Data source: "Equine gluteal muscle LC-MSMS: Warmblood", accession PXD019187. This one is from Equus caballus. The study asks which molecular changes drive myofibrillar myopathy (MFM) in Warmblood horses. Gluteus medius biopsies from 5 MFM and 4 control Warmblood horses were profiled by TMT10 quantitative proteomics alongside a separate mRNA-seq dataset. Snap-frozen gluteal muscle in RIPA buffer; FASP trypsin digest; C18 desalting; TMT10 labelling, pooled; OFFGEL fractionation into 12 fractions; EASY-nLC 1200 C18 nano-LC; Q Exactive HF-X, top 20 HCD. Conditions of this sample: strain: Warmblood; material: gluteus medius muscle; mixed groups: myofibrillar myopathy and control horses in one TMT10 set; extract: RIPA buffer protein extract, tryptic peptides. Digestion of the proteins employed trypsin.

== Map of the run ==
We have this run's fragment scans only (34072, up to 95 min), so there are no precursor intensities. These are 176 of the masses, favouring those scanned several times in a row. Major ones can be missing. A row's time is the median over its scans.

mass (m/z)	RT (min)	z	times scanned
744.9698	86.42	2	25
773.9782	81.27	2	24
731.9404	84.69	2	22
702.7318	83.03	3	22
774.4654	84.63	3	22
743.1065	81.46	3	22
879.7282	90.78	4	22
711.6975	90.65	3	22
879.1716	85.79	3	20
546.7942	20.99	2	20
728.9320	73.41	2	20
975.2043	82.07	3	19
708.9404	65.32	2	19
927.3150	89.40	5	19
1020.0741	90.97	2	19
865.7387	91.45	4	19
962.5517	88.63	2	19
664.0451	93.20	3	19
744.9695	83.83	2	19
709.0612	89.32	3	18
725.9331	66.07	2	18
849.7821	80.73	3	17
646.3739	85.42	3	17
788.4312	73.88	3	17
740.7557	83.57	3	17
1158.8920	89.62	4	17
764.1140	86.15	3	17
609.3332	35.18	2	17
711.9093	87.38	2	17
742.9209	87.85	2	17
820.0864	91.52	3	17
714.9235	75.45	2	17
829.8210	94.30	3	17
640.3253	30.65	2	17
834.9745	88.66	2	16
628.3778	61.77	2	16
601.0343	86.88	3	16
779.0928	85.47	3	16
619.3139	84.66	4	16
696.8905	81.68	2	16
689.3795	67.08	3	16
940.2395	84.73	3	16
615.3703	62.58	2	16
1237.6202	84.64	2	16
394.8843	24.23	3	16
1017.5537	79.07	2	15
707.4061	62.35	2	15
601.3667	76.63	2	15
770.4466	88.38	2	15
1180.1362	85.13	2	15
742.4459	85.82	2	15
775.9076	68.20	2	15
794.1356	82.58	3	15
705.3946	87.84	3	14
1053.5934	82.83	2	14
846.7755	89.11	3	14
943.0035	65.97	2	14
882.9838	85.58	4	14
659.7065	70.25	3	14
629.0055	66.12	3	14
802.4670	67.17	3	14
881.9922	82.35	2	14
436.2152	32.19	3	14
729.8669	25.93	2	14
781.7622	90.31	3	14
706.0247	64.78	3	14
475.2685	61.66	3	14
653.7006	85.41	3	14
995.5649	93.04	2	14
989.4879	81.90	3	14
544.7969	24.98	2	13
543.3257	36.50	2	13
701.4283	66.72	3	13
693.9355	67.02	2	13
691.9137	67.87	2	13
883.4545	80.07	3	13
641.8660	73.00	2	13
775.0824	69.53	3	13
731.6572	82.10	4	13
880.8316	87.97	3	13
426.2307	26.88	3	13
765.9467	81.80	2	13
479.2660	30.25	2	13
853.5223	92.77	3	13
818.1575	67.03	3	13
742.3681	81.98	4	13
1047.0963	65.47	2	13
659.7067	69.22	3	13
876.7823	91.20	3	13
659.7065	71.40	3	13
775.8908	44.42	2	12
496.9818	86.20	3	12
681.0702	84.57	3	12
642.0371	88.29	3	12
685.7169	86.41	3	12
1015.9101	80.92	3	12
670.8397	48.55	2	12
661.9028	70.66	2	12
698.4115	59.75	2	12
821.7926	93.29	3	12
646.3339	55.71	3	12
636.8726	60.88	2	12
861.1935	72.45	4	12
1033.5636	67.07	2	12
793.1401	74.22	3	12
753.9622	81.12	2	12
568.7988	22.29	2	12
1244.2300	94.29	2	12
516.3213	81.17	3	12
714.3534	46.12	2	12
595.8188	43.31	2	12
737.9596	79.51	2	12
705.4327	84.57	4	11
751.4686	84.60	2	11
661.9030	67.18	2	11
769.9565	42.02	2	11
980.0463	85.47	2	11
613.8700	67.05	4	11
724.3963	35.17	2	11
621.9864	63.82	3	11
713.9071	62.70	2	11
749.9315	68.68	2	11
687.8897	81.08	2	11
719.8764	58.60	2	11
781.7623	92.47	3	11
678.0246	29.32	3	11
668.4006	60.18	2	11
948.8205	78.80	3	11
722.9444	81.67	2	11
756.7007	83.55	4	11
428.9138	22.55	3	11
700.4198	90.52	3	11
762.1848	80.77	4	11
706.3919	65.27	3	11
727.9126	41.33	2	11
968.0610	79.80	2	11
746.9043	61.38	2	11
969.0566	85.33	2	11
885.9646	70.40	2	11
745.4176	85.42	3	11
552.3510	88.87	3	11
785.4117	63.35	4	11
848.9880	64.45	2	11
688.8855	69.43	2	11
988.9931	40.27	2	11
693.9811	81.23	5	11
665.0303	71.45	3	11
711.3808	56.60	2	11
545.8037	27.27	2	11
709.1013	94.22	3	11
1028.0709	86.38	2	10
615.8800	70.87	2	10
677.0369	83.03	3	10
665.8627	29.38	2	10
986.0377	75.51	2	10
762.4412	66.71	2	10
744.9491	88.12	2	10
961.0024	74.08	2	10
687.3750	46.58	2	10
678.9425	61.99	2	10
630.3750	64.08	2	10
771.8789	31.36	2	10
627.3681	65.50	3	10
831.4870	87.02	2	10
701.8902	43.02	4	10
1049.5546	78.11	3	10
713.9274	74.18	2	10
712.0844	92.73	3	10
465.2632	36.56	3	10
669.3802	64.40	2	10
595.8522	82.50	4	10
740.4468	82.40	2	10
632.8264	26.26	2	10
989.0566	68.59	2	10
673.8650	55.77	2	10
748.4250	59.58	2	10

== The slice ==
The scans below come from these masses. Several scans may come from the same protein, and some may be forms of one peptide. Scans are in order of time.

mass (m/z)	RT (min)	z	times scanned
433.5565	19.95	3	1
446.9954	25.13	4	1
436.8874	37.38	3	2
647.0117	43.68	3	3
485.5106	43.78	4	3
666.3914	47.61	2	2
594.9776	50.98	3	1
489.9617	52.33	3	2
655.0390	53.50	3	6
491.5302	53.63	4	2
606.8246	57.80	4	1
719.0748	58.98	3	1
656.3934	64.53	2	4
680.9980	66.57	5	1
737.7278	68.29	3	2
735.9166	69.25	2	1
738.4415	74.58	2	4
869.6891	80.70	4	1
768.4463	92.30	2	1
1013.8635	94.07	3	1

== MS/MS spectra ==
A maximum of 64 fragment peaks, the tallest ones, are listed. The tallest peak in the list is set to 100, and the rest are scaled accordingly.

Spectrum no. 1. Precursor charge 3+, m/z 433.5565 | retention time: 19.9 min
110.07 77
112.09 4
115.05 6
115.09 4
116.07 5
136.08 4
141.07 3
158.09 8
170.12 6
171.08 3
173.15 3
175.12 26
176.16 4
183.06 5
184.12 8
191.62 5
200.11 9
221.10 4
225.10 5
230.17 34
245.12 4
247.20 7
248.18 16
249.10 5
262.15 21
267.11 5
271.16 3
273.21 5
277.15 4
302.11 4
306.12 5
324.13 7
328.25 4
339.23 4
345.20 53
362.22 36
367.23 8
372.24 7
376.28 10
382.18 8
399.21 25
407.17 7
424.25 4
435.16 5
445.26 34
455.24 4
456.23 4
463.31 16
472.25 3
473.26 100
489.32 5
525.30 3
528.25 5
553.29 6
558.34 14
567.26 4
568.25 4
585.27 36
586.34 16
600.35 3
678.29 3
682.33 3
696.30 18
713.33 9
Rank 1: (tmt)-DQLQGEHSR (99%)
From: Taxilin beta (TXLNB, H9GZV8)
Fragment assignments: 110.07 immonium H, 112.09 immonium R-NH3, 158.09 y(1)-NH3+, 175.12 y(1)+, 200.11 y(3)++, 225.10 internal-HS, 230.17 intact tag, 245.12 y(2)-NH3+, 249.10 internal-EH-H2O, 262.15 y(2)+, 267.11 internal-EH, 306.12 internal-GEH-H2O, 324.13 internal-GEH, 345.20 b(1)+, 382.18 y(3)-NH3+, 399.21 y(3)+, 445.26 a(2)+, 455.24 b(2)-H2O+, 456.23 b(2)-NH3+, 473.26 b(2)+, 528.25 y(4)+, 558.34 a(3)+, 567.26 y(5)-H2O+, 568.25 y(5)-NH3+, 585.27 y(5)+, 586.34 b(3)+, 696.30 y(6)-NH3+, 713.33 y(6)+

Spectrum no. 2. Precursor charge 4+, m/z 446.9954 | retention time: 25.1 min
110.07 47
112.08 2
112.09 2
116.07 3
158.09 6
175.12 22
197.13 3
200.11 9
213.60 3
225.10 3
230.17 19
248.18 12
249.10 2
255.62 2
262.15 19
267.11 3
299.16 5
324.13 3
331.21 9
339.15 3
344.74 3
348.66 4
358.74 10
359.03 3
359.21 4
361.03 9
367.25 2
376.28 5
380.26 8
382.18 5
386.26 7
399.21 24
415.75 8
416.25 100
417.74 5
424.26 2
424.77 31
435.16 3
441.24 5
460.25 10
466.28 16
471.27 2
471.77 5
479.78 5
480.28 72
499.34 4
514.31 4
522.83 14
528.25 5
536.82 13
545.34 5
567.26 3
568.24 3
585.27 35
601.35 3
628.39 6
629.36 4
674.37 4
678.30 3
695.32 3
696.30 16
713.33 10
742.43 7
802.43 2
Compared with scan 1, the neutral mass is about 486.30 Da heavier. Shared peaks include that scan's y(1)+, y(2)+, y(3)+, y(3)++, y(4)+, y(5)+ and y(6)+.
Rank 1: (tmt)-EK(tmt)DQLQGEHSR (99%)
From: Taxilin beta (TXLNB, H9GZV8)
Fragment assignments: 110.07 immonium H, 112.09 immonium R-NH3, 158.09 y(1)-NH3+, 175.12 y(1)+, 200.11 y(3)++, 225.10 internal-HS, 230.17 intact tag, 249.10 internal-EH-H2O, 255.62 y(4)-H2O++, 262.15 y(2)+, 267.11 internal-EH, 324.13 internal-GEH, 348.66 y(6)-NH3++, 358.74 b(2)++, 359.21 b(1)+, 382.18 y(3)-NH3+, 399.21 y(3)+, 416.25 b(3)++, 471.27 b(4)-H2O++, 471.77 b(4)-NH3++, 480.28 b(4)++, 528.25 y(4)+, 536.82 b(5)++, 567.26 y(5)-H2O+, 568.24 y(5)-NH3+, 585.27 y(5)+, 601.35 internal-K(tmt)DQ, 629.36 b(7)++, 695.32 y(6)-H2O+, 696.30 y(6)-NH3+, 713.33 y(6)+

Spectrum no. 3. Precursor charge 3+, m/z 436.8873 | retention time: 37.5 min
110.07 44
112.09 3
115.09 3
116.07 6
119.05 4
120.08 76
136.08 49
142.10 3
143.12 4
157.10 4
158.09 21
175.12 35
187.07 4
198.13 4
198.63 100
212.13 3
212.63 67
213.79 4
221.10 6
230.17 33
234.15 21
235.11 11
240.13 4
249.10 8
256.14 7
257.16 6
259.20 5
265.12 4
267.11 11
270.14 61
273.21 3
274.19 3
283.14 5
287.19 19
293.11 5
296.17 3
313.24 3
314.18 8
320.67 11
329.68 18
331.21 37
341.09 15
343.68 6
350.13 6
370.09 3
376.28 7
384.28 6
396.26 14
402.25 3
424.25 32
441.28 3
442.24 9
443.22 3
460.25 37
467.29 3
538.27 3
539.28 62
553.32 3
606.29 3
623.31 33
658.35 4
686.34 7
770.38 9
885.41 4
Rank 1: (tmt)-GHDFYEGVR (99%)
From: 3-hydroxyisobutyryl-CoA hydrolase (HIBCH, F7CEN7)
Fragment assignments: 110.07 immonium H, 112.09 immonium R-NH3, 120.08 immonium F, 136.08 immonium Y, 157.10 internal-GV, 158.09 y(1)-NH3+, 175.12 y(1)+, 187.07 internal-EG, 212.63 b(2)++, 230.17 intact tag, 257.16 y(2)-NH3+, 259.20 a(1)+, 265.12 internal-YE-CO, 270.14 b(3)++, 274.19 y(2)+, 287.19 b(1)+, 293.11 internal-YE, 314.18 y(3)-NH3+, 331.21 y(3)+, 343.68 b(4)++, 350.13 internal-YEG, 396.26 a(2)+, 424.25 b(2)+, 442.24 y(4)-H2O+, 443.22 y(4)-NH3+, 460.25 y(4)+, 539.28 b(3)+, 606.29 y(5)-NH3+, 623.31 y(5)+, 658.35 a(4)+, 686.34 b(4)+, 770.38 y(6)+, 885.41 y(7)+

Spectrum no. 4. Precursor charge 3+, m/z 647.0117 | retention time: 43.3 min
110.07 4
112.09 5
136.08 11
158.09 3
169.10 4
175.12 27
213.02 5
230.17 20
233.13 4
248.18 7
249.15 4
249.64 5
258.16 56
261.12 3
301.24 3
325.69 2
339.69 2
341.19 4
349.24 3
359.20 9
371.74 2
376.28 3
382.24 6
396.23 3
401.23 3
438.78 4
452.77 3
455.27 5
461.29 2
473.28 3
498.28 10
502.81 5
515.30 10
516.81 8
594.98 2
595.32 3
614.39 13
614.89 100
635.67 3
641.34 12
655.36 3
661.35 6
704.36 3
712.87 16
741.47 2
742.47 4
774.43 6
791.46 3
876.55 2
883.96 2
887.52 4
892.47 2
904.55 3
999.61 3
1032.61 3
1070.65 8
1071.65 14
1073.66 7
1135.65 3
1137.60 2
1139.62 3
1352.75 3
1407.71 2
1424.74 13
Rank 1: (tmt)-REYLLQYNDPSRR (65%) or (tmt)-RYELLQYNDPSRR (35%)
From: NADH dehydrogenase [ubiquinone] 1 beta subcomplex subunit 4 (NDUFB4, A0A5F5Q3R4), if the peptide is right
Fragment assignments (top candidate): 112.09 immonium R-NH3, 136.08 immonium Y, 158.09 y(1)-NH3+, 175.12 y(1)+, 230.17 intact tag, 339.69 b(3)++, 341.19 internal-PSR, 396.23 b(4)++, 401.23 y(3)-NH3+, 452.77 b(5)++, 516.81 b(6)++, 641.34 p-NH3+++, 655.36 b(8)++, 661.35 b(3)-NH3+, 704.36 b(9)-NH3++, 712.87 b(9)++, 774.43 b(4)-NH3+, 791.46 b(4)+, 876.55 a(5)+, 887.52 b(5)-NH3+, 904.55 b(5)+, 1032.61 b(6)+, 1407.71 b(9)-NH3+, 1424.74 b(9)+

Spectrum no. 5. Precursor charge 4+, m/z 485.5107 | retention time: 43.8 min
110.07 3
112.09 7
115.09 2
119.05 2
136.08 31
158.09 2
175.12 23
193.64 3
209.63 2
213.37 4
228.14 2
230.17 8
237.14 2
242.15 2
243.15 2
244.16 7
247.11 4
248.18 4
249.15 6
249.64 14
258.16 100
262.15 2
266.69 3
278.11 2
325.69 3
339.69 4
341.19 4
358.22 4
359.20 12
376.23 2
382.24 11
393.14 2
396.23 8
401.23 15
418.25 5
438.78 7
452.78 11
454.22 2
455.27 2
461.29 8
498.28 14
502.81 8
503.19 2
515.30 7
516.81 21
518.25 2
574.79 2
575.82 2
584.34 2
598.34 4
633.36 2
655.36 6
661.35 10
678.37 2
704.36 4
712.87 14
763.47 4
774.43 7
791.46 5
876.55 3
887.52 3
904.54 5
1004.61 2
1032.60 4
Rank 1: (tmt)-REYLLQYNDPSRR (99%)
From: NADH dehydrogenase [ubiquinone] 1 beta subcomplex subunit 4 (NDUFB4, A0A5F5Q3R4)
Fragment assignments: 112.09 immonium R-NH3, 136.08 immonium Y, 158.09 y(1)-NH3+, 175.12 y(1)+, 193.64 b(1)++, 209.63 y(3)++, 230.17 intact tag, 242.15 internal-LQ, 278.11 internal-YN, 339.69 b(3)++, 341.19 internal-PSR, 393.14 internal-YND, 396.23 b(4)++, 401.23 y(3)-NH3+, 418.25 y(3)+, 452.78 b(5)++, 454.22 y(7)++, 516.81 b(6)++, 518.25 y(8)++, 574.79 y(9)++, 598.34 b(7)++, 655.36 b(8)++, 661.35 b(3)-NH3+, 678.37 b(3)+, 704.36 b(9)-NH3++, 712.87 b(9)++, 763.47 a(4)+, 774.43 b(4)-NH3+, 791.46 b(4)+, 876.55 a(5)+, 887.52 b(5)-NH3+, 904.54 b(5)+, 1004.61 a(6)+, 1032.60 b(6)+

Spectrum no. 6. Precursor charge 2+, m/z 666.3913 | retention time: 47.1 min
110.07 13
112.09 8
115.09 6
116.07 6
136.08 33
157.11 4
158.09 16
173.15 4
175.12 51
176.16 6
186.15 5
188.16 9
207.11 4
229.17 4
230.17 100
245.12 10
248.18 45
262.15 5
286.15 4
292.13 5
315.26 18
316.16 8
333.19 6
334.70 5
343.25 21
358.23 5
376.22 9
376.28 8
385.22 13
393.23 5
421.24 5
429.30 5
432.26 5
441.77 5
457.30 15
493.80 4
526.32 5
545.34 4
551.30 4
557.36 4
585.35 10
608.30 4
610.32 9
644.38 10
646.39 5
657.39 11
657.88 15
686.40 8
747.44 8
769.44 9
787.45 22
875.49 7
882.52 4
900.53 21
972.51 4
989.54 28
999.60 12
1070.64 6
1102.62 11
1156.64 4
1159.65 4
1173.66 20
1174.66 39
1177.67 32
Rank 1: (tmt)-LNQTTLVASR (90%)
Fragment assignments: 112.09 immonium R-NH3, 157.11 y(1)-H2O+, 158.09 y(1)-NH3+, 175.12 y(1)+, 230.17 intact tag, 245.12 y(2)-NH3+, 262.15 y(2)+, 315.26 a(1)+, 316.16 y(3)-NH3+, 333.19 y(3)+, 343.25 b(1)+, 429.30 a(2)+, 432.26 y(4)+, 457.30 b(2)+, 545.34 y(5)+, 557.36 a(3)+, 585.35 b(3)+, 646.39 y(6)+, 657.39 p-H2O++, 657.88 p-NH3++, 686.40 b(4)+, 747.44 y(7)+, 769.44 b(5)-H2O+, 787.45 b(5)+, 875.49 y(8)+, 882.52 b(6)-H2O+, 900.53 b(6)+, 972.51 y(9)-NH3+, 989.54 y(9)+, 999.60 b(7)+, 1070.64 b(8)+

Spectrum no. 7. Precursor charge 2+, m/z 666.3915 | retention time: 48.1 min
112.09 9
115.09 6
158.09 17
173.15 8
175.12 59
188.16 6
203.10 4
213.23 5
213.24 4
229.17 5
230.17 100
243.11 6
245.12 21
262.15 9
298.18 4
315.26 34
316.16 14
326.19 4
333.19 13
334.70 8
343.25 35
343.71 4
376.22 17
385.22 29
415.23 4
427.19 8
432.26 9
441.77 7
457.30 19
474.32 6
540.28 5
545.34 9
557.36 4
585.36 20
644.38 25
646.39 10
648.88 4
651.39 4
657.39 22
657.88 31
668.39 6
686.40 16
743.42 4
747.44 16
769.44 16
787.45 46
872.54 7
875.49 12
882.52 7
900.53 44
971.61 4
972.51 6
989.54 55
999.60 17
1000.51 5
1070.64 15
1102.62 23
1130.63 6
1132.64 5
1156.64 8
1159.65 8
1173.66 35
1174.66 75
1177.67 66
Same precursor as scan 6. Shared peaks include scan 6's y(2)+, y(3)+, y(4)+, y(5)+, y(6)+, y(7)+, y(8)+ and y(9)+.
Rank 1: (tmt)-LNQTTLVASR (90%)
Fragment assignments: 112.09 immonium R-NH3, 158.09 y(1)-NH3+, 175.12 y(1)+, 203.10 internal-TT, 230.17 intact tag, 243.11 internal-NQ, 245.12 y(2)-NH3+, 262.15 y(2)+, 315.26 a(1)+, 316.16 y(3)-NH3+, 333.19 y(3)+, 343.25 b(1)+, 415.23 y(4)-NH3+, 432.26 y(4)+, 457.30 b(2)+, 545.34 y(5)+, 557.36 a(3)+, 585.36 b(3)+, 646.39 y(6)+, 657.39 p-H2O++, 657.88 p-NH3++, 668.39 b(4)-H2O+, 686.40 b(4)+, 747.44 y(7)+, 769.44 b(5)-H2O+, 787.45 b(5)+, 872.54 a(6)+, 875.49 y(8)+, 882.52 b(6)-H2O+, 900.53 b(6)+, 971.61 a(7)+, 972.51 y(9)-NH3+, 989.54 y(9)+, 999.60 b(7)+, 1070.64 b(8)+

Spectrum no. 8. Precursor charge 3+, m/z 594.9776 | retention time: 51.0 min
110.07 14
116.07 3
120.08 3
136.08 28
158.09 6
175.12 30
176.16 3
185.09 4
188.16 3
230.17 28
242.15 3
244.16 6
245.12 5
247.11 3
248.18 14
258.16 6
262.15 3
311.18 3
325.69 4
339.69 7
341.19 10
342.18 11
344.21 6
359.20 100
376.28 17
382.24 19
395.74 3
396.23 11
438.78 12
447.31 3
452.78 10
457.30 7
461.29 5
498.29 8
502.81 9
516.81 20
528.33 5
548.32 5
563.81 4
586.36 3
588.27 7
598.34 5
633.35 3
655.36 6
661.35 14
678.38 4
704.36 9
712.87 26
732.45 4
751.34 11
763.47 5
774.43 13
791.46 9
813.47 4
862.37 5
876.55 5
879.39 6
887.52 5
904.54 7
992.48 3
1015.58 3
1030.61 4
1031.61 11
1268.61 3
Relative to scan 5, this peptide measures about 156.10 Da lighter. Recurring here: scan 5's b(4)++, b(5)+, b(5)++, b(6)++, b(7)++, b(8)++, b(9)++ and y(1)+. Shifted by that mass: that scan's y(3)+ to 262.15 (y(2)+ here).
Rank 1: (tmt)-REYLLQYNDPSR (99%)
From: NADH dehydrogenase [ubiquinone] 1 beta subcomplex subunit 4 (NDUFB4, A0A5F5Q3R4)
Fragment assignments: 136.08 immonium Y, 158.09 y(1)-NH3+, 175.12 y(1)+, 185.09 internal-PS, 230.17 intact tag, 242.15 internal-LQ, 245.12 y(2)-NH3+, 258.16 b(2)++, 262.15 y(2)+, 339.69 b(3)++, 341.19 y(3)-H2O+, 342.18 y(3)-NH3+, 359.20 y(3)+, 396.23 b(4)++, 452.78 b(5)++, 498.29 b(2)-NH3+, 516.81 b(6)++, 588.27 y(5)+, 598.34 b(7)++, 655.36 b(8)++, 661.35 b(3)-NH3+, 678.38 b(3)+, 704.36 b(9)-NH3++, 712.87 b(9)++, 751.34 y(6)+, 763.47 a(4)+, 774.43 b(4)-NH3+, 791.46 b(4)+, 862.37 y(7)-NH3+, 876.55 a(5)+, 879.39 y(7)+, 887.52 b(5)-NH3+, 904.54 b(5)+, 992.48 y(8)+, 1015.58 b(6)-NH3+, 1268.61 y(10)+

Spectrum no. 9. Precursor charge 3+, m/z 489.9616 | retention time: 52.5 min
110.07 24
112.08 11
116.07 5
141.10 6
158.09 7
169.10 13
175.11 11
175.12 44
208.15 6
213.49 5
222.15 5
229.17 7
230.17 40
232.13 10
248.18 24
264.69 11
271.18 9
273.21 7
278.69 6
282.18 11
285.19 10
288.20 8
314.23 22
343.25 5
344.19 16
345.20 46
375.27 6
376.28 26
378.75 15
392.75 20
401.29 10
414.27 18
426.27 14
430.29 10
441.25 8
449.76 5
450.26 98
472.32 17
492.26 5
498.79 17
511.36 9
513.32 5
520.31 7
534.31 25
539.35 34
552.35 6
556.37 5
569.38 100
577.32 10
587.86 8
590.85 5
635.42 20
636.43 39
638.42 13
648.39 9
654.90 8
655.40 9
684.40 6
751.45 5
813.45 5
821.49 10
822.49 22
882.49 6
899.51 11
Rank 1: (tmt)-RGLVEDPALLR (99%)
From: NADH dehydrogenase [ubiquinone] 1 beta subcomplex subunit 4 (NDUFB4, A0A5F5Q3R4)
Fragment assignments: 141.10 internal-PA-CO, 158.09 y(1)-NH3+, 169.10 internal-PA, 175.12 y(1)+, 222.15 b(2)++, 230.17 intact tag, 271.18 y(2)-NH3+, 278.69 b(3)++, 282.18 internal-PAL, 285.19 y(5)++, 288.20 y(2)+, 392.75 b(5)++, 401.29 y(3)+, 426.27 b(2)-NH3+, 441.25 b(6)-H2O++, 450.26 b(6)++, 472.32 y(4)+, 498.79 b(7)++, 534.31 b(8)++, 539.35 b(3)-NH3+, 552.35 y(5)-NH3+, 556.37 b(3)+, 569.38 y(5)+, 590.85 b(9)++, 638.42 b(4)-NH3+, 684.40 y(6)+, 813.45 y(7)+, 882.49 b(6)-NH3+, 899.51 b(6)+

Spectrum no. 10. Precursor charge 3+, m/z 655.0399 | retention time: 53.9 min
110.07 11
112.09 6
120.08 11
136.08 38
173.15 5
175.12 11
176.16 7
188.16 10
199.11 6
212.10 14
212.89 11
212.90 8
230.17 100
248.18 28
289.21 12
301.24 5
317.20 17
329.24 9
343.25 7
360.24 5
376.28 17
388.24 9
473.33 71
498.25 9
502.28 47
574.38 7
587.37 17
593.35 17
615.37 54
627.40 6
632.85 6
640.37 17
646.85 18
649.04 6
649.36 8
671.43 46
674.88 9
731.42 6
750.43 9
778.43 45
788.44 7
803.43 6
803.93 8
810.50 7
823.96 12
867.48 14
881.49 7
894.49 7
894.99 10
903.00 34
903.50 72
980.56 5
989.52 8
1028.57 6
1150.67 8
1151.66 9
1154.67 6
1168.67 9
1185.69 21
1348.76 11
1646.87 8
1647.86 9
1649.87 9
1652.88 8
Rank 1: (tmt)-SANIYPNFRPTPK(tmt) (99%)
From: NADH dehydrogenase [ubiquinone] 1 beta subcomplex subunit 4 (NDUFB4, A0A5F5Q3R4)
Fragment assignments: 112.09 immonium R-NH3, 120.08 immonium F, 136.08 immonium Y, 199.11 internal-PT, 212.10 internal-PN, 230.17 intact tag, 289.21 a(1)+, 317.20 b(1)+, 360.24 a(2)+, 376.28 y(1)+, 388.24 b(2)+, 473.33 y(2)+, 502.28 b(3)+, 574.38 y(3)+, 587.37 a(4)+, 593.35 y(8)++, 615.37 b(4)+, 646.85 b(9)++, 649.04 p-H2O+++, 649.36 p-NH3+++, 671.43 y(4)+, 674.88 y(9)++, 731.42 y(10)++, 750.43 a(5)+, 778.43 b(5)+, 788.44 y(11)++, 810.50 y(5)-NH3+, 823.96 y(12)++, 989.52 b(7)+, 1168.67 y(8)-NH3+, 1185.69 y(8)+, 1348.76 y(9)+

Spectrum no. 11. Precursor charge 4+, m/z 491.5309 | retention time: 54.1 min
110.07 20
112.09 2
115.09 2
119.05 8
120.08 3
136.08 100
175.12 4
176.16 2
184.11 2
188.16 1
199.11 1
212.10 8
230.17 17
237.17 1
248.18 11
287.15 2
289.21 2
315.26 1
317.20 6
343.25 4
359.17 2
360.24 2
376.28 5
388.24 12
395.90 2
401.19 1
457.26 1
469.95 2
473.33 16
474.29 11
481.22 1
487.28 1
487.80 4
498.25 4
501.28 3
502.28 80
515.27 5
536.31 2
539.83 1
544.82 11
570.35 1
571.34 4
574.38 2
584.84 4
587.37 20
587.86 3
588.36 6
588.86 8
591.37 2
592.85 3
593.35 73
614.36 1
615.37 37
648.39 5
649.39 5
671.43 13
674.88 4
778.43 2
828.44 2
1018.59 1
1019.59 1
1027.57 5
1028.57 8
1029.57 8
Same neutral mass as scan 10, at another charge and at about the same time. The peaks in common include scan 10's b(4)+, b(5)+, y(1)+, y(2)+, y(3)+, y(4)+, y(8)++ and y(9)++.
Rank 1: (tmt)-SANIYPNFRPTPK(tmt) (99%)
From: NADH dehydrogenase [ubiquinone] 1 beta subcomplex subunit 4 (NDUFB4, A0A5F5Q3R4)
Fragment assignments: 112.09 immonium R-NH3, 120.08 immonium F, 136.08 immonium Y, 184.11 internal-PN-CO, 199.11 internal-PT, 212.10 internal-PN, 230.17 intact tag, 237.17 y(2)++, 289.21 a(1)+, 317.20 b(1)+, 359.17 internal-PNF, 360.24 a(2)+, 376.28 y(1)+, 388.24 b(2)+, 395.90 y(8)+++, 473.33 y(2)+, 474.29 a(3)+, 487.28 p-NH3++++, 487.80 y(6)++, 502.28 b(3)+, 515.27 internal-PNFR, 536.31 y(7)-NH3++, 544.82 y(7)++, 574.38 y(3)+, 584.84 y(8)-NH3++, 587.37 a(4)+, 593.35 y(8)++, 615.37 b(4)+, 671.43 y(4)+, 674.88 y(9)++, 778.43 b(5)+

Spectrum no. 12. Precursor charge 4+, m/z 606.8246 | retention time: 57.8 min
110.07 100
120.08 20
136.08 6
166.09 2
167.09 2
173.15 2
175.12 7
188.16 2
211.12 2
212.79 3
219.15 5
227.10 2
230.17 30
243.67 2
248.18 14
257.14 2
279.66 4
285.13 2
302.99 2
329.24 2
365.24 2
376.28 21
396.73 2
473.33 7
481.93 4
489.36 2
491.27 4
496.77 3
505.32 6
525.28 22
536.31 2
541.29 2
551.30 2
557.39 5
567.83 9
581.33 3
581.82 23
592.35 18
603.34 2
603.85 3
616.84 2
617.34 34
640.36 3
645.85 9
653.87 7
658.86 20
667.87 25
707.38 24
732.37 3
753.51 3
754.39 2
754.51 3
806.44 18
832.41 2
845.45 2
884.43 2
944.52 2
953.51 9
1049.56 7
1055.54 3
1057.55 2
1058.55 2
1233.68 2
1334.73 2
Rank 1: (tmt)-GRDVYTAGIATHFVDSEK(tmt) (99%)
From: 3-hydroxyisobutyryl-CoA hydrolase (HIBCH, F7CEN7)
Fragment assignments: 110.07 immonium H, 120.08 immonium F, 136.08 immonium Y, 230.17 intact tag, 257.14 internal-HF-CO, 279.66 b(3)++, 285.13 internal-HF, 376.28 y(1)+, 491.27 b(12)+++, 496.77 b(7)++, 505.32 y(2)+, 525.28 b(8)++, 541.29 b(3)-NH3+, 581.82 b(9)++, 592.35 y(3)+, 617.34 b(10)++, 640.36 b(4)-NH3+, 658.86 b(11)-H2O++, 667.87 b(11)++, 707.38 y(4)+, 806.44 y(5)+, 953.51 y(6)+, 1049.56 b(8)+, 1233.68 b(10)+, 1334.73 b(11)+

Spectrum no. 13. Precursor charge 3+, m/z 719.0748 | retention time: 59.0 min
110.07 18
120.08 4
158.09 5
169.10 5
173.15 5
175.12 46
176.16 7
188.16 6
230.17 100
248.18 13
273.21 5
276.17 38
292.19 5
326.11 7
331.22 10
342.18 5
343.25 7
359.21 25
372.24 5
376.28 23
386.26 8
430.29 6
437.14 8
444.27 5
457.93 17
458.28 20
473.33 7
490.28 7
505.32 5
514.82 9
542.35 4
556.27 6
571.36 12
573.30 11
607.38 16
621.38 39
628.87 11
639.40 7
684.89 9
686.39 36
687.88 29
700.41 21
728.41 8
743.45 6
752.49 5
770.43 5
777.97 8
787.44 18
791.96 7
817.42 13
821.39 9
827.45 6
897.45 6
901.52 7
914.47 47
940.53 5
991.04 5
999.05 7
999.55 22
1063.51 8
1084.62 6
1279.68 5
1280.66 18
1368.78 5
Rank 1: (tmt)-EVLESPK(tmt)PPFPAETR (99%)
From: SH3 and cysteine-rich domain-containing protein 3 (STAC3, F6XWB7)
Fragment assignments: 120.08 immonium F, 158.09 y(1)-NH3+, 169.10 internal-PA, 175.12 y(1)+, 230.17 intact tag, 276.17 y(2)+, 331.22 a(1)+, 342.18 internal-PPF, 359.21 b(1)+, 430.29 a(2)+, 458.28 b(2)+, 542.35 internal-SPK(tmt), 556.27 y(5)-NH3+, 571.36 b(3)+, 573.30 y(5)+, 621.38 b(7)++, 639.40 internal-SPK(tmt)P, 684.89 y(10)++, 700.41 b(4)+, 728.41 y(11)++, 787.44 b(5)+, 791.96 b(10)++, 817.42 y(7)+, 897.45 y(8)-NH3+, 914.47 y(8)+, 940.53 b(13)++, 1368.78 y(10)+

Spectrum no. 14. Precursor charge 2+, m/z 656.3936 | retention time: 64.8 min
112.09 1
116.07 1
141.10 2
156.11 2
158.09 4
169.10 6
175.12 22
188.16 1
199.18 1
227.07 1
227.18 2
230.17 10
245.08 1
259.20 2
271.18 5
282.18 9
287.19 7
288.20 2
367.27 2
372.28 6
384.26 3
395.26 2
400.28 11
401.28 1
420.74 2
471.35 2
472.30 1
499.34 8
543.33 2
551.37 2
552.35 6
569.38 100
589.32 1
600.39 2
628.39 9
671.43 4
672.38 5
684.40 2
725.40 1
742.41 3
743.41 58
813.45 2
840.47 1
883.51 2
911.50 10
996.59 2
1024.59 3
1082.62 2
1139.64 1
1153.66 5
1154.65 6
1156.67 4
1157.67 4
Against scan 9, this peptide measures about 156.09 Da lighter. Recurring here: scan 9's y(1)+, y(2)+, y(3)+, y(5)+, y(6)+ and y(7)+. Shifted by that mass: scan 9's b(3)+ to 400.28 (b(2)+ here), b(6)+ to 743.41 (b(5)+ here).
Rank 1: (tmt)-GLVEDPALLR (99%)
From: NADH dehydrogenase [ubiquinone] 1 beta subcomplex subunit 4 (NDUFB4, A0A5F5Q3R4)
Fragment assignments: 112.09 immonium R-NH3, 141.10 internal-PA-CO, 158.09 y(1)-NH3+, 169.10 internal-PA, 175.12 y(1)+, 199.18 internal-LL-CO, 227.07 internal-ED-H2O, 227.18 internal-LL, 230.17 intact tag, 245.08 internal-ED, 259.20 a(1)+, 271.18 y(2)-NH3+, 282.18 internal-PAL, 287.19 b(1)+, 288.20 y(2)+, 372.28 a(2)+, 384.26 y(3)-NH3+, 395.26 internal-PALL, 400.28 b(2)+, 401.28 y(3)+, 471.35 a(3)+, 499.34 b(3)+, 552.35 y(5)-NH3+, 569.38 y(5)+, 600.39 a(4)+, 628.39 b(4)+, 684.40 y(6)+, 725.40 b(5)-H2O+, 743.41 b(5)+, 813.45 y(7)+, 840.47 b(6)+, 883.51 a(7)+, 911.50 b(7)+, 996.59 a(8)+, 1024.59 b(8)+

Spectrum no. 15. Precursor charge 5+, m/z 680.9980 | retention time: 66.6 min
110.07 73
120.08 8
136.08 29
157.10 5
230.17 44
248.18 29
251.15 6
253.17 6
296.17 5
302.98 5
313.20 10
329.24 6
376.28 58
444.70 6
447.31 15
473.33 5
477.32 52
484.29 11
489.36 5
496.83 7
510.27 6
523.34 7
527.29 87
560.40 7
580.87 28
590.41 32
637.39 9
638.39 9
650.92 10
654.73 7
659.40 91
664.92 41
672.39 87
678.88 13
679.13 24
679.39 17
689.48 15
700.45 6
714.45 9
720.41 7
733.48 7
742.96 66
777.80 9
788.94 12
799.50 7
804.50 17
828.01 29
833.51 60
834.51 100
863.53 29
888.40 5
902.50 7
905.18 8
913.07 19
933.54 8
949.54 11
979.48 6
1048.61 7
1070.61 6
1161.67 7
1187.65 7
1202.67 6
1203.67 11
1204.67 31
Rank 1: (tmt)-LVSRPPLPAPAVGIGAVHLQQHEDVLTK(tmt) (99%)
From: 2-oxoadipate dehydrogenase complex component E1 (DHTKD1, F6YFS5)
Fragment assignments: 110.07 immonium H, 157.10 internal-VG, 230.17 intact tag, 251.15 internal-HL, 376.28 y(1)+, 477.32 y(2)+, 496.83 b(7)++, 527.29 y(7)-NH3++, 580.87 b(9)++, 590.41 y(3)+, 654.73 b(18)+++, 664.92 b(11)++, 689.48 y(4)+, 714.45 b(12)++, 720.41 y(10)++, 742.96 b(13)++, 777.80 b(21)+++, 788.94 y(11)++, 799.50 b(14)++, 804.50 y(5)+, 828.01 b(15)++, 863.53 b(16)++, 902.50 y(14)++, 913.07 b(17)++, 933.54 y(6)+, 1070.61 y(7)+

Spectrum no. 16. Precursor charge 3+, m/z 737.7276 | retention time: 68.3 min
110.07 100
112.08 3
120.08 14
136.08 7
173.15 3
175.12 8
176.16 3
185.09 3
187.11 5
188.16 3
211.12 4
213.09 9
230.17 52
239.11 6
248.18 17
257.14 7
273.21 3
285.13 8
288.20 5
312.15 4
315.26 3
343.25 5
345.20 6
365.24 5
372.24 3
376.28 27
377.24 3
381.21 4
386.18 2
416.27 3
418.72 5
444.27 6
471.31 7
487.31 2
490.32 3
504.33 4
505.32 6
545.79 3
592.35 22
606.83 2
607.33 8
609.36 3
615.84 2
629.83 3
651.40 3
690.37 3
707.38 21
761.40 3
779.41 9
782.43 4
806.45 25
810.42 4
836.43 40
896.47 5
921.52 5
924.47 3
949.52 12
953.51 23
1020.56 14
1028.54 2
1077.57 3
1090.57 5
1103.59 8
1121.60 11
Compared with scan 12, the neutral mass is about 213.11 Da lighter. The peaks in common include that scan's y(1)+, y(2)+, y(3)+, y(4)+, y(5)+ and y(6)+. Moved by the same mass: scan 12's b(8)+ to 836.43 (b(6)+ here), b(10)+ to 1020.56 (b(8)+ here), b(11)+ to 1121.60 (b(9)+ here).
Rank 1: (tmt)-DVYTAGIATHFVDSEK(tmt) (99%)
From: 3-hydroxyisobutyryl-CoA hydrolase (HIBCH, F7CEN7)
Fragment assignments: 110.07 immonium H, 120.08 immonium F, 136.08 immonium Y, 211.12 internal-TH-CO, 230.17 intact tag, 239.11 internal-TH, 257.14 internal-HF-CO, 285.13 internal-HF, 345.20 b(1)+, 376.28 y(1)+, 386.18 internal-THF, 416.27 a(2)+, 444.27 b(2)+, 487.31 y(2)-H2O+, 505.32 y(2)+, 545.79 y(7)++, 592.35 y(3)+, 607.33 b(3)+, 629.83 b(10)++, 690.37 b(4)-H2O+, 707.38 y(4)+, 761.40 b(5)-H2O+, 779.41 b(5)+, 806.45 y(5)+, 810.42 b(13)++, 836.43 b(6)+, 921.52 a(7)+, 949.52 b(7)+, 953.51 y(6)+, 1020.56 b(8)+, 1090.57 y(7)+, 1103.59 b(9)-H2O+, 1121.60 b(9)+

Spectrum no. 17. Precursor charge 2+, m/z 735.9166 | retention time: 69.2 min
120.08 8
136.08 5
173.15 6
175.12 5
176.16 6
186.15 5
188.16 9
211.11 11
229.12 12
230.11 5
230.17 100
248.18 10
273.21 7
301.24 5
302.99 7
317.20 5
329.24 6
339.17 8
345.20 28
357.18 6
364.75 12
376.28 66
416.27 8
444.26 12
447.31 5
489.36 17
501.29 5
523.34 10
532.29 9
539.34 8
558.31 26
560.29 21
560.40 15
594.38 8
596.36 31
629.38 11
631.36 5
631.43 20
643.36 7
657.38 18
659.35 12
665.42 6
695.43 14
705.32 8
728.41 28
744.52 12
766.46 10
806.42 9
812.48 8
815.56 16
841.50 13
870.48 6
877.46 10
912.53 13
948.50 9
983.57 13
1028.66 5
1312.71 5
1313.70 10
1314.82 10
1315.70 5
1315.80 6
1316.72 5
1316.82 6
Rank 1: (tmt)-SNEVFAAFK(tmt) (99%)
From: Taxilin beta (TXLNB, H9GZV8)
Fragment assignments: 120.08 immonium F, 230.17 intact tag, 317.20 b(1)+, 376.28 y(1)+, 523.34 y(2)+, 532.29 a(3)+, 560.29 b(3)+, 594.38 y(3)+, 631.36 a(4)+, 659.35 b(4)+, 665.42 y(4)+, 806.42 b(5)+, 812.48 y(5)+, 877.46 b(6)+, 948.50 b(7)+
Likely interfering peptide: (tmt)-DVNVAIAAIK(tmt)/2 at m/z 736.46, with 444.26 b(2)+, 489.36 y(2)+, 558.31 b(3)+, 560.40 y(3)+, 631.43 y(4)+, 657.38 b(4)+, 728.41 b(5)+, 744.52 y(5)+, 815.56 y(6)+, 841.50 b(6)+, 912.53 b(7)+, 983.57 b(8)+, 1028.66 y(8)+

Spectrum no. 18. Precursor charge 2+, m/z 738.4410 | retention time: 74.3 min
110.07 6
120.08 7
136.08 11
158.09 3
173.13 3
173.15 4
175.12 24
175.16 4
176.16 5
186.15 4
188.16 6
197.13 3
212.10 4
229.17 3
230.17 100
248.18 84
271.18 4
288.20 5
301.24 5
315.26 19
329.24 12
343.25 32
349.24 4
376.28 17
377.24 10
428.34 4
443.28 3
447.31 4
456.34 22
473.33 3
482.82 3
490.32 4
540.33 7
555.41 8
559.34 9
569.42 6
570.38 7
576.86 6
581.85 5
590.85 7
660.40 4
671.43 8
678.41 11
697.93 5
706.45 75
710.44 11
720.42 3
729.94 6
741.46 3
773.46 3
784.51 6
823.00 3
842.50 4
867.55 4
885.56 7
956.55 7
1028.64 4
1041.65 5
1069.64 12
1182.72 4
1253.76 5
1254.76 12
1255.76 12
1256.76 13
Rank 1: (tmt)-LLNTLTVGM(ox)IR (99%)
From: 3-hydroxyisobutyryl-CoA hydrolase (HIBCH, F7CEN7)
Fragment assignments: 158.09 y(1)-NH3+, 175.12 y(1)+, 230.17 intact tag, 271.18 y(2)-NH3+, 288.20 y(2)+, 315.26 a(1)+, 343.25 b(1)+, 428.34 a(2)+, 456.34 b(2)+, 570.38 b(3)+, 671.43 b(4)+, 706.45 p-CH4SO++, 729.94 p-NH3++, 741.46 y(7)-CH4SO+, 784.51 b(5)+, 842.50 y(8)-CH4SO+, 867.55 b(6)-H2O+, 885.56 b(6)+, 956.55 y(9)-CH4SO+, 1041.65 b(8)+, 1069.64 y(10)-CH4SO+

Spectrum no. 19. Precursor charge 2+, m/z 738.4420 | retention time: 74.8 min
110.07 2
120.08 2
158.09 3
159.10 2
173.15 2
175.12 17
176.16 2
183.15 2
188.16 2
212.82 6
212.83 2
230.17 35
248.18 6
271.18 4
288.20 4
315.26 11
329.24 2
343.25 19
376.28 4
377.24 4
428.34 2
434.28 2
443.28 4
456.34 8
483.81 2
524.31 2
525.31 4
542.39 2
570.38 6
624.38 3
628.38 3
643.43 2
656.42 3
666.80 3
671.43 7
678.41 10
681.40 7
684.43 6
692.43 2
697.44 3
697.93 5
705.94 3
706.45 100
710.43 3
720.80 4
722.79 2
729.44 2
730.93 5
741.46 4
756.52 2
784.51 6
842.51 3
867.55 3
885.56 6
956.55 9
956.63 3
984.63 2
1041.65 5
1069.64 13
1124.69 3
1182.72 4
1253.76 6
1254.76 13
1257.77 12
Same precursor as scan 18 and at about the same time. Recurring here: scan 18's b(2)+, b(3)+, b(4)+, b(5)+, b(6)+, b(8)+, y(1)+ and y(2)+.
Rank 1: (tmt)-LLNTLTVGM(ox)IR (99%)
From: 3-hydroxyisobutyryl-CoA hydrolase (HIBCH, F7CEN7)
Fragment assignments: 158.09 y(1)-NH3+, 175.12 y(1)+, 230.17 intact tag, 271.18 y(2)-NH3+, 288.20 y(2)+, 315.26 a(1)+, 343.25 b(1)+, 428.34 a(2)+, 456.34 b(2)+, 542.39 a(3)+, 570.38 b(3)+, 628.38 y(6)-CH4SO+, 643.43 a(4)+, 671.43 b(4)+, 706.45 p-CH4SO++, 729.44 p-H2O++, 741.46 y(7)-CH4SO+, 756.52 a(5)+, 784.51 b(5)+, 842.51 y(8)-CH4SO+, 867.55 b(6)-H2O+, 885.56 b(6)+, 956.55 y(9)-CH4SO+, 956.63 a(7)+, 984.63 b(7)+, 1041.65 b(8)+, 1069.64 y(10)-CH4SO+, 1124.69 b(9)-CH4SO+

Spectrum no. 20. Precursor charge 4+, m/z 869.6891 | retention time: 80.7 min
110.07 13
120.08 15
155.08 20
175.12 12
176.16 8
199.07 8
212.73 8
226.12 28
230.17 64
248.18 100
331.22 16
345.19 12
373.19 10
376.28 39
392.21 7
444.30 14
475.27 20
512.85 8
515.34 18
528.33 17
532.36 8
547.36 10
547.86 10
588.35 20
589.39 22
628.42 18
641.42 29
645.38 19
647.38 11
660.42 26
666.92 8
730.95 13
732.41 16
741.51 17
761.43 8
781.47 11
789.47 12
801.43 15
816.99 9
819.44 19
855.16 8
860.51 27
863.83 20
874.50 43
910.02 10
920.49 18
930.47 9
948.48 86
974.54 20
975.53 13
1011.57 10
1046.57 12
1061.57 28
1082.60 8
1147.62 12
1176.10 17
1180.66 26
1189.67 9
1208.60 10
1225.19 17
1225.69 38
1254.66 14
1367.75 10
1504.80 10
Rank 1: (tmt)-SGTIGSSELPGAFQAAGFHLNEHLYNM(ox)IIR (90%)
From: Calpain small subunit 1 (CAPNS1, A0A3Q2KXP3)
Fragment assignments: 110.07 immonium H, 120.08 immonium F, 175.12 y(1)+, 226.12 internal-PGA, 230.17 intact tag, 373.19 internal-PGAF, 475.27 b(3)+, 588.35 b(4)+, 645.38 b(5)+, 732.41 b(6)+, 761.43 y(6)-CH4SO+, 801.43 b(7)-H2O+, 819.44 b(7)+, 920.49 a(8)+, 930.47 b(8)-H2O+, 948.48 b(8)+, 1011.57 y(8)-CH4SO+, 1061.57 b(9)+, 1254.66 y(10)-CH4SO+, 1367.75 y(11)-CH4SO+, 1504.80 y(12)-CH4SO+

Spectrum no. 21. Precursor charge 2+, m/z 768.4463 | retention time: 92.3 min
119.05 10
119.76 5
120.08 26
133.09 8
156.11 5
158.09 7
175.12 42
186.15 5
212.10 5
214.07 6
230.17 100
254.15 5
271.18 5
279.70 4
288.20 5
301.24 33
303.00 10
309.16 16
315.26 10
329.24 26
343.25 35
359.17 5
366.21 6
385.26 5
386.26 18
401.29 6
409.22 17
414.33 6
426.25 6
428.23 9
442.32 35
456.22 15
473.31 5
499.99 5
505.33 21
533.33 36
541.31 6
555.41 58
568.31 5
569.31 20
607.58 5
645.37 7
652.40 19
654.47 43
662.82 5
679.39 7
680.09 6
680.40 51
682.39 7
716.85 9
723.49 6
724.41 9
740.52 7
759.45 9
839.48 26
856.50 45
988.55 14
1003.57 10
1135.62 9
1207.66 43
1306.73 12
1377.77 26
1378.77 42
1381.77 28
Rank 1: (tmt)-VGFFPPNFIIR (99%)
From: SH3 and cysteine-rich domain-containing protein 3 (STAC3, F6XWB7)
Fragment assignments: 120.08 immonium F, 158.09 y(1)-NH3+, 175.12 y(1)+, 230.17 intact tag, 271.18 y(2)-NH3+, 288.20 y(2)+, 301.24 a(1)+, 309.16 internal-PPN, 329.24 b(1)+, 359.17 internal-PNF, 386.26 b(2)+, 401.29 y(3)+, 456.22 internal-FPPN, 505.33 a(3)+, 533.33 b(3)+, 569.31 internal-PPNFI, 645.37 y(5)-NH3+, 652.40 a(4)+, 680.40 b(4)+, 682.39 internal-PPNFII, 759.45 y(6)+, 839.48 y(7)-NH3+, 856.50 y(7)+, 988.55 b(7)+, 1003.57 y(8)+, 1135.62 b(8)+, 1207.66 y(10)+

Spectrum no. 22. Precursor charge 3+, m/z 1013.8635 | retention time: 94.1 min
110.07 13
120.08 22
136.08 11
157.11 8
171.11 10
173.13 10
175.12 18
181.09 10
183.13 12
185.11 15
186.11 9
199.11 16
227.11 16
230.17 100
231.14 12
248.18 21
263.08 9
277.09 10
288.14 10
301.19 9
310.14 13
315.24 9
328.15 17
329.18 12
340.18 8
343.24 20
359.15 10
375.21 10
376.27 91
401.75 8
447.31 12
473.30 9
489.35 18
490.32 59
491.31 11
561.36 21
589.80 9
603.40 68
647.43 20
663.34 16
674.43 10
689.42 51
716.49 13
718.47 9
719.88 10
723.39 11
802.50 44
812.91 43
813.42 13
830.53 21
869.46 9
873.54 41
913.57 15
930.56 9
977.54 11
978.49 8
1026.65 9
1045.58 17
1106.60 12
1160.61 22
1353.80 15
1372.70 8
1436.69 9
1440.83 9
Rank 1: (tmt)-LFAQLAGDDM(ox)EVSPTELM(ox)NILNK(tmt) (98%)
From: Calpain small subunit 1 (CAPNS1, A0A3Q2KXP3)
Fragment assignments: 120.08 immonium F, 199.11 internal-PT, 230.17 intact tag, 376.27 y(1)+, 490.32 b(2)+, 561.36 b(3)+, 603.40 y(3)+, 689.42 b(4)+, 716.49 y(4)+, 802.50 b(5)+, 830.53 y(5)+, 873.54 b(6)+, 913.57 y(6)-CH4SO+, 930.56 b(7)+, 1026.65 y(7)-CH4SO+, 1045.58 b(8)+, 1160.61 b(9)+, 1353.80 y(10)-CH4SO+, 1372.70 b(11)-CH4SO+, 1436.69 b(11)+, 1440.83 y(11)-CH4SO+

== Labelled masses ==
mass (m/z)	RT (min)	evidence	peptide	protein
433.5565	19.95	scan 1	(tmt)-DQLQGEHSR	TXLNB
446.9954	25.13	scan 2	(tmt)-EK(tmt)DQLQGEHSR	TXLNB
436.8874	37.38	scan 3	(tmt)-GHDFYEGVR	HIBCH
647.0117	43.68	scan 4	(tmt)-REYLLQYNDPSRR (uncertain)	NDUFB4, if the peptide is right
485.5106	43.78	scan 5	(tmt)-REYLLQYNDPSRR	NDUFB4
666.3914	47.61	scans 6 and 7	(tmt)-LNQTTLVASR	-
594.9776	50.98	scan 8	(tmt)-REYLLQYNDPSR	NDUFB4
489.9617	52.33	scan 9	(tmt)-RGLVEDPALLR	NDUFB4
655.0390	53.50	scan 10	(tmt)-SANIYPNFRPTPK(tmt)	NDUFB4
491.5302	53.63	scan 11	(tmt)-SANIYPNFRPTPK(tmt)	NDUFB4
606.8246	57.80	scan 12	(tmt)-GRDVYTAGIATHFVDSEK(tmt)	HIBCH
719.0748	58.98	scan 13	(tmt)-EVLESPK(tmt)PPFPAETR	STAC3
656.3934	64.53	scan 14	(tmt)-GLVEDPALLR	NDUFB4
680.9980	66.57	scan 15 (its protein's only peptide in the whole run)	(tmt)-LVSRPPLPAPAVGIGAVHLQQHEDVLTK(tmt)	DHTKD1 (rests on one peptide)
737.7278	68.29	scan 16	(tmt)-DVYTAGIATHFVDSEK(tmt)	HIBCH
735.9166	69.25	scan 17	(tmt)-SNEVFAAFK(tmt)	TXLNB
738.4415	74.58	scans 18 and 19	(tmt)-LLNTLTVGM(ox)IR	HIBCH
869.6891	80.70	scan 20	(tmt)-SGTIGSSELPGAFQAAGFHLNEHLYNM(ox)IIR	CAPNS1
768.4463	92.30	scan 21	(tmt)-VGFFPPNFIIR	STAC3
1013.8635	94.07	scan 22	(tmt)-LFAQLAGDDM(ox)EVSPTELM(ox)NILNK(tmt)	CAPNS1

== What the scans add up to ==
- Scans 1, 2 and 17: 3 peptides of Taxilin beta (TXLNB, H9GZV8). These scans cover residues 201-211 and 382-390 of its 684 residues.
- Scans 3, 12, 16, 18 and 19: 4 peptides of 3-hydroxyisobutyryl-CoA hydrolase (HIBCH, F7CEN7). These scans cover residues 55-65, 216-233 and 351-359 of its 398 residues.
- Scans 5, 8, 9, 10, 11 and 14: 5 peptides of NADH dehydrogenase [ubiquinone] 1 beta subcomplex subunit 4 (NDUFB4, A0A5F5Q3R4). These scans cover residues 45-67 and 73-85 of its 139 residues. Scan 4 may belong here too.
- Scans 13 and 21: 2 peptides of SH3 and cysteine-rich domain-containing protein 3 (STAC3, F6XWB7). These scans cover residues 5-19 and 292-302 of its 363 residues.
- Scans 20 and 22: 2 peptides of Calpain small subunit 1 (CAPNS1, A0A3Q2KXP3). These scans cover residues 101-123 and 183-212 of its 318 residues.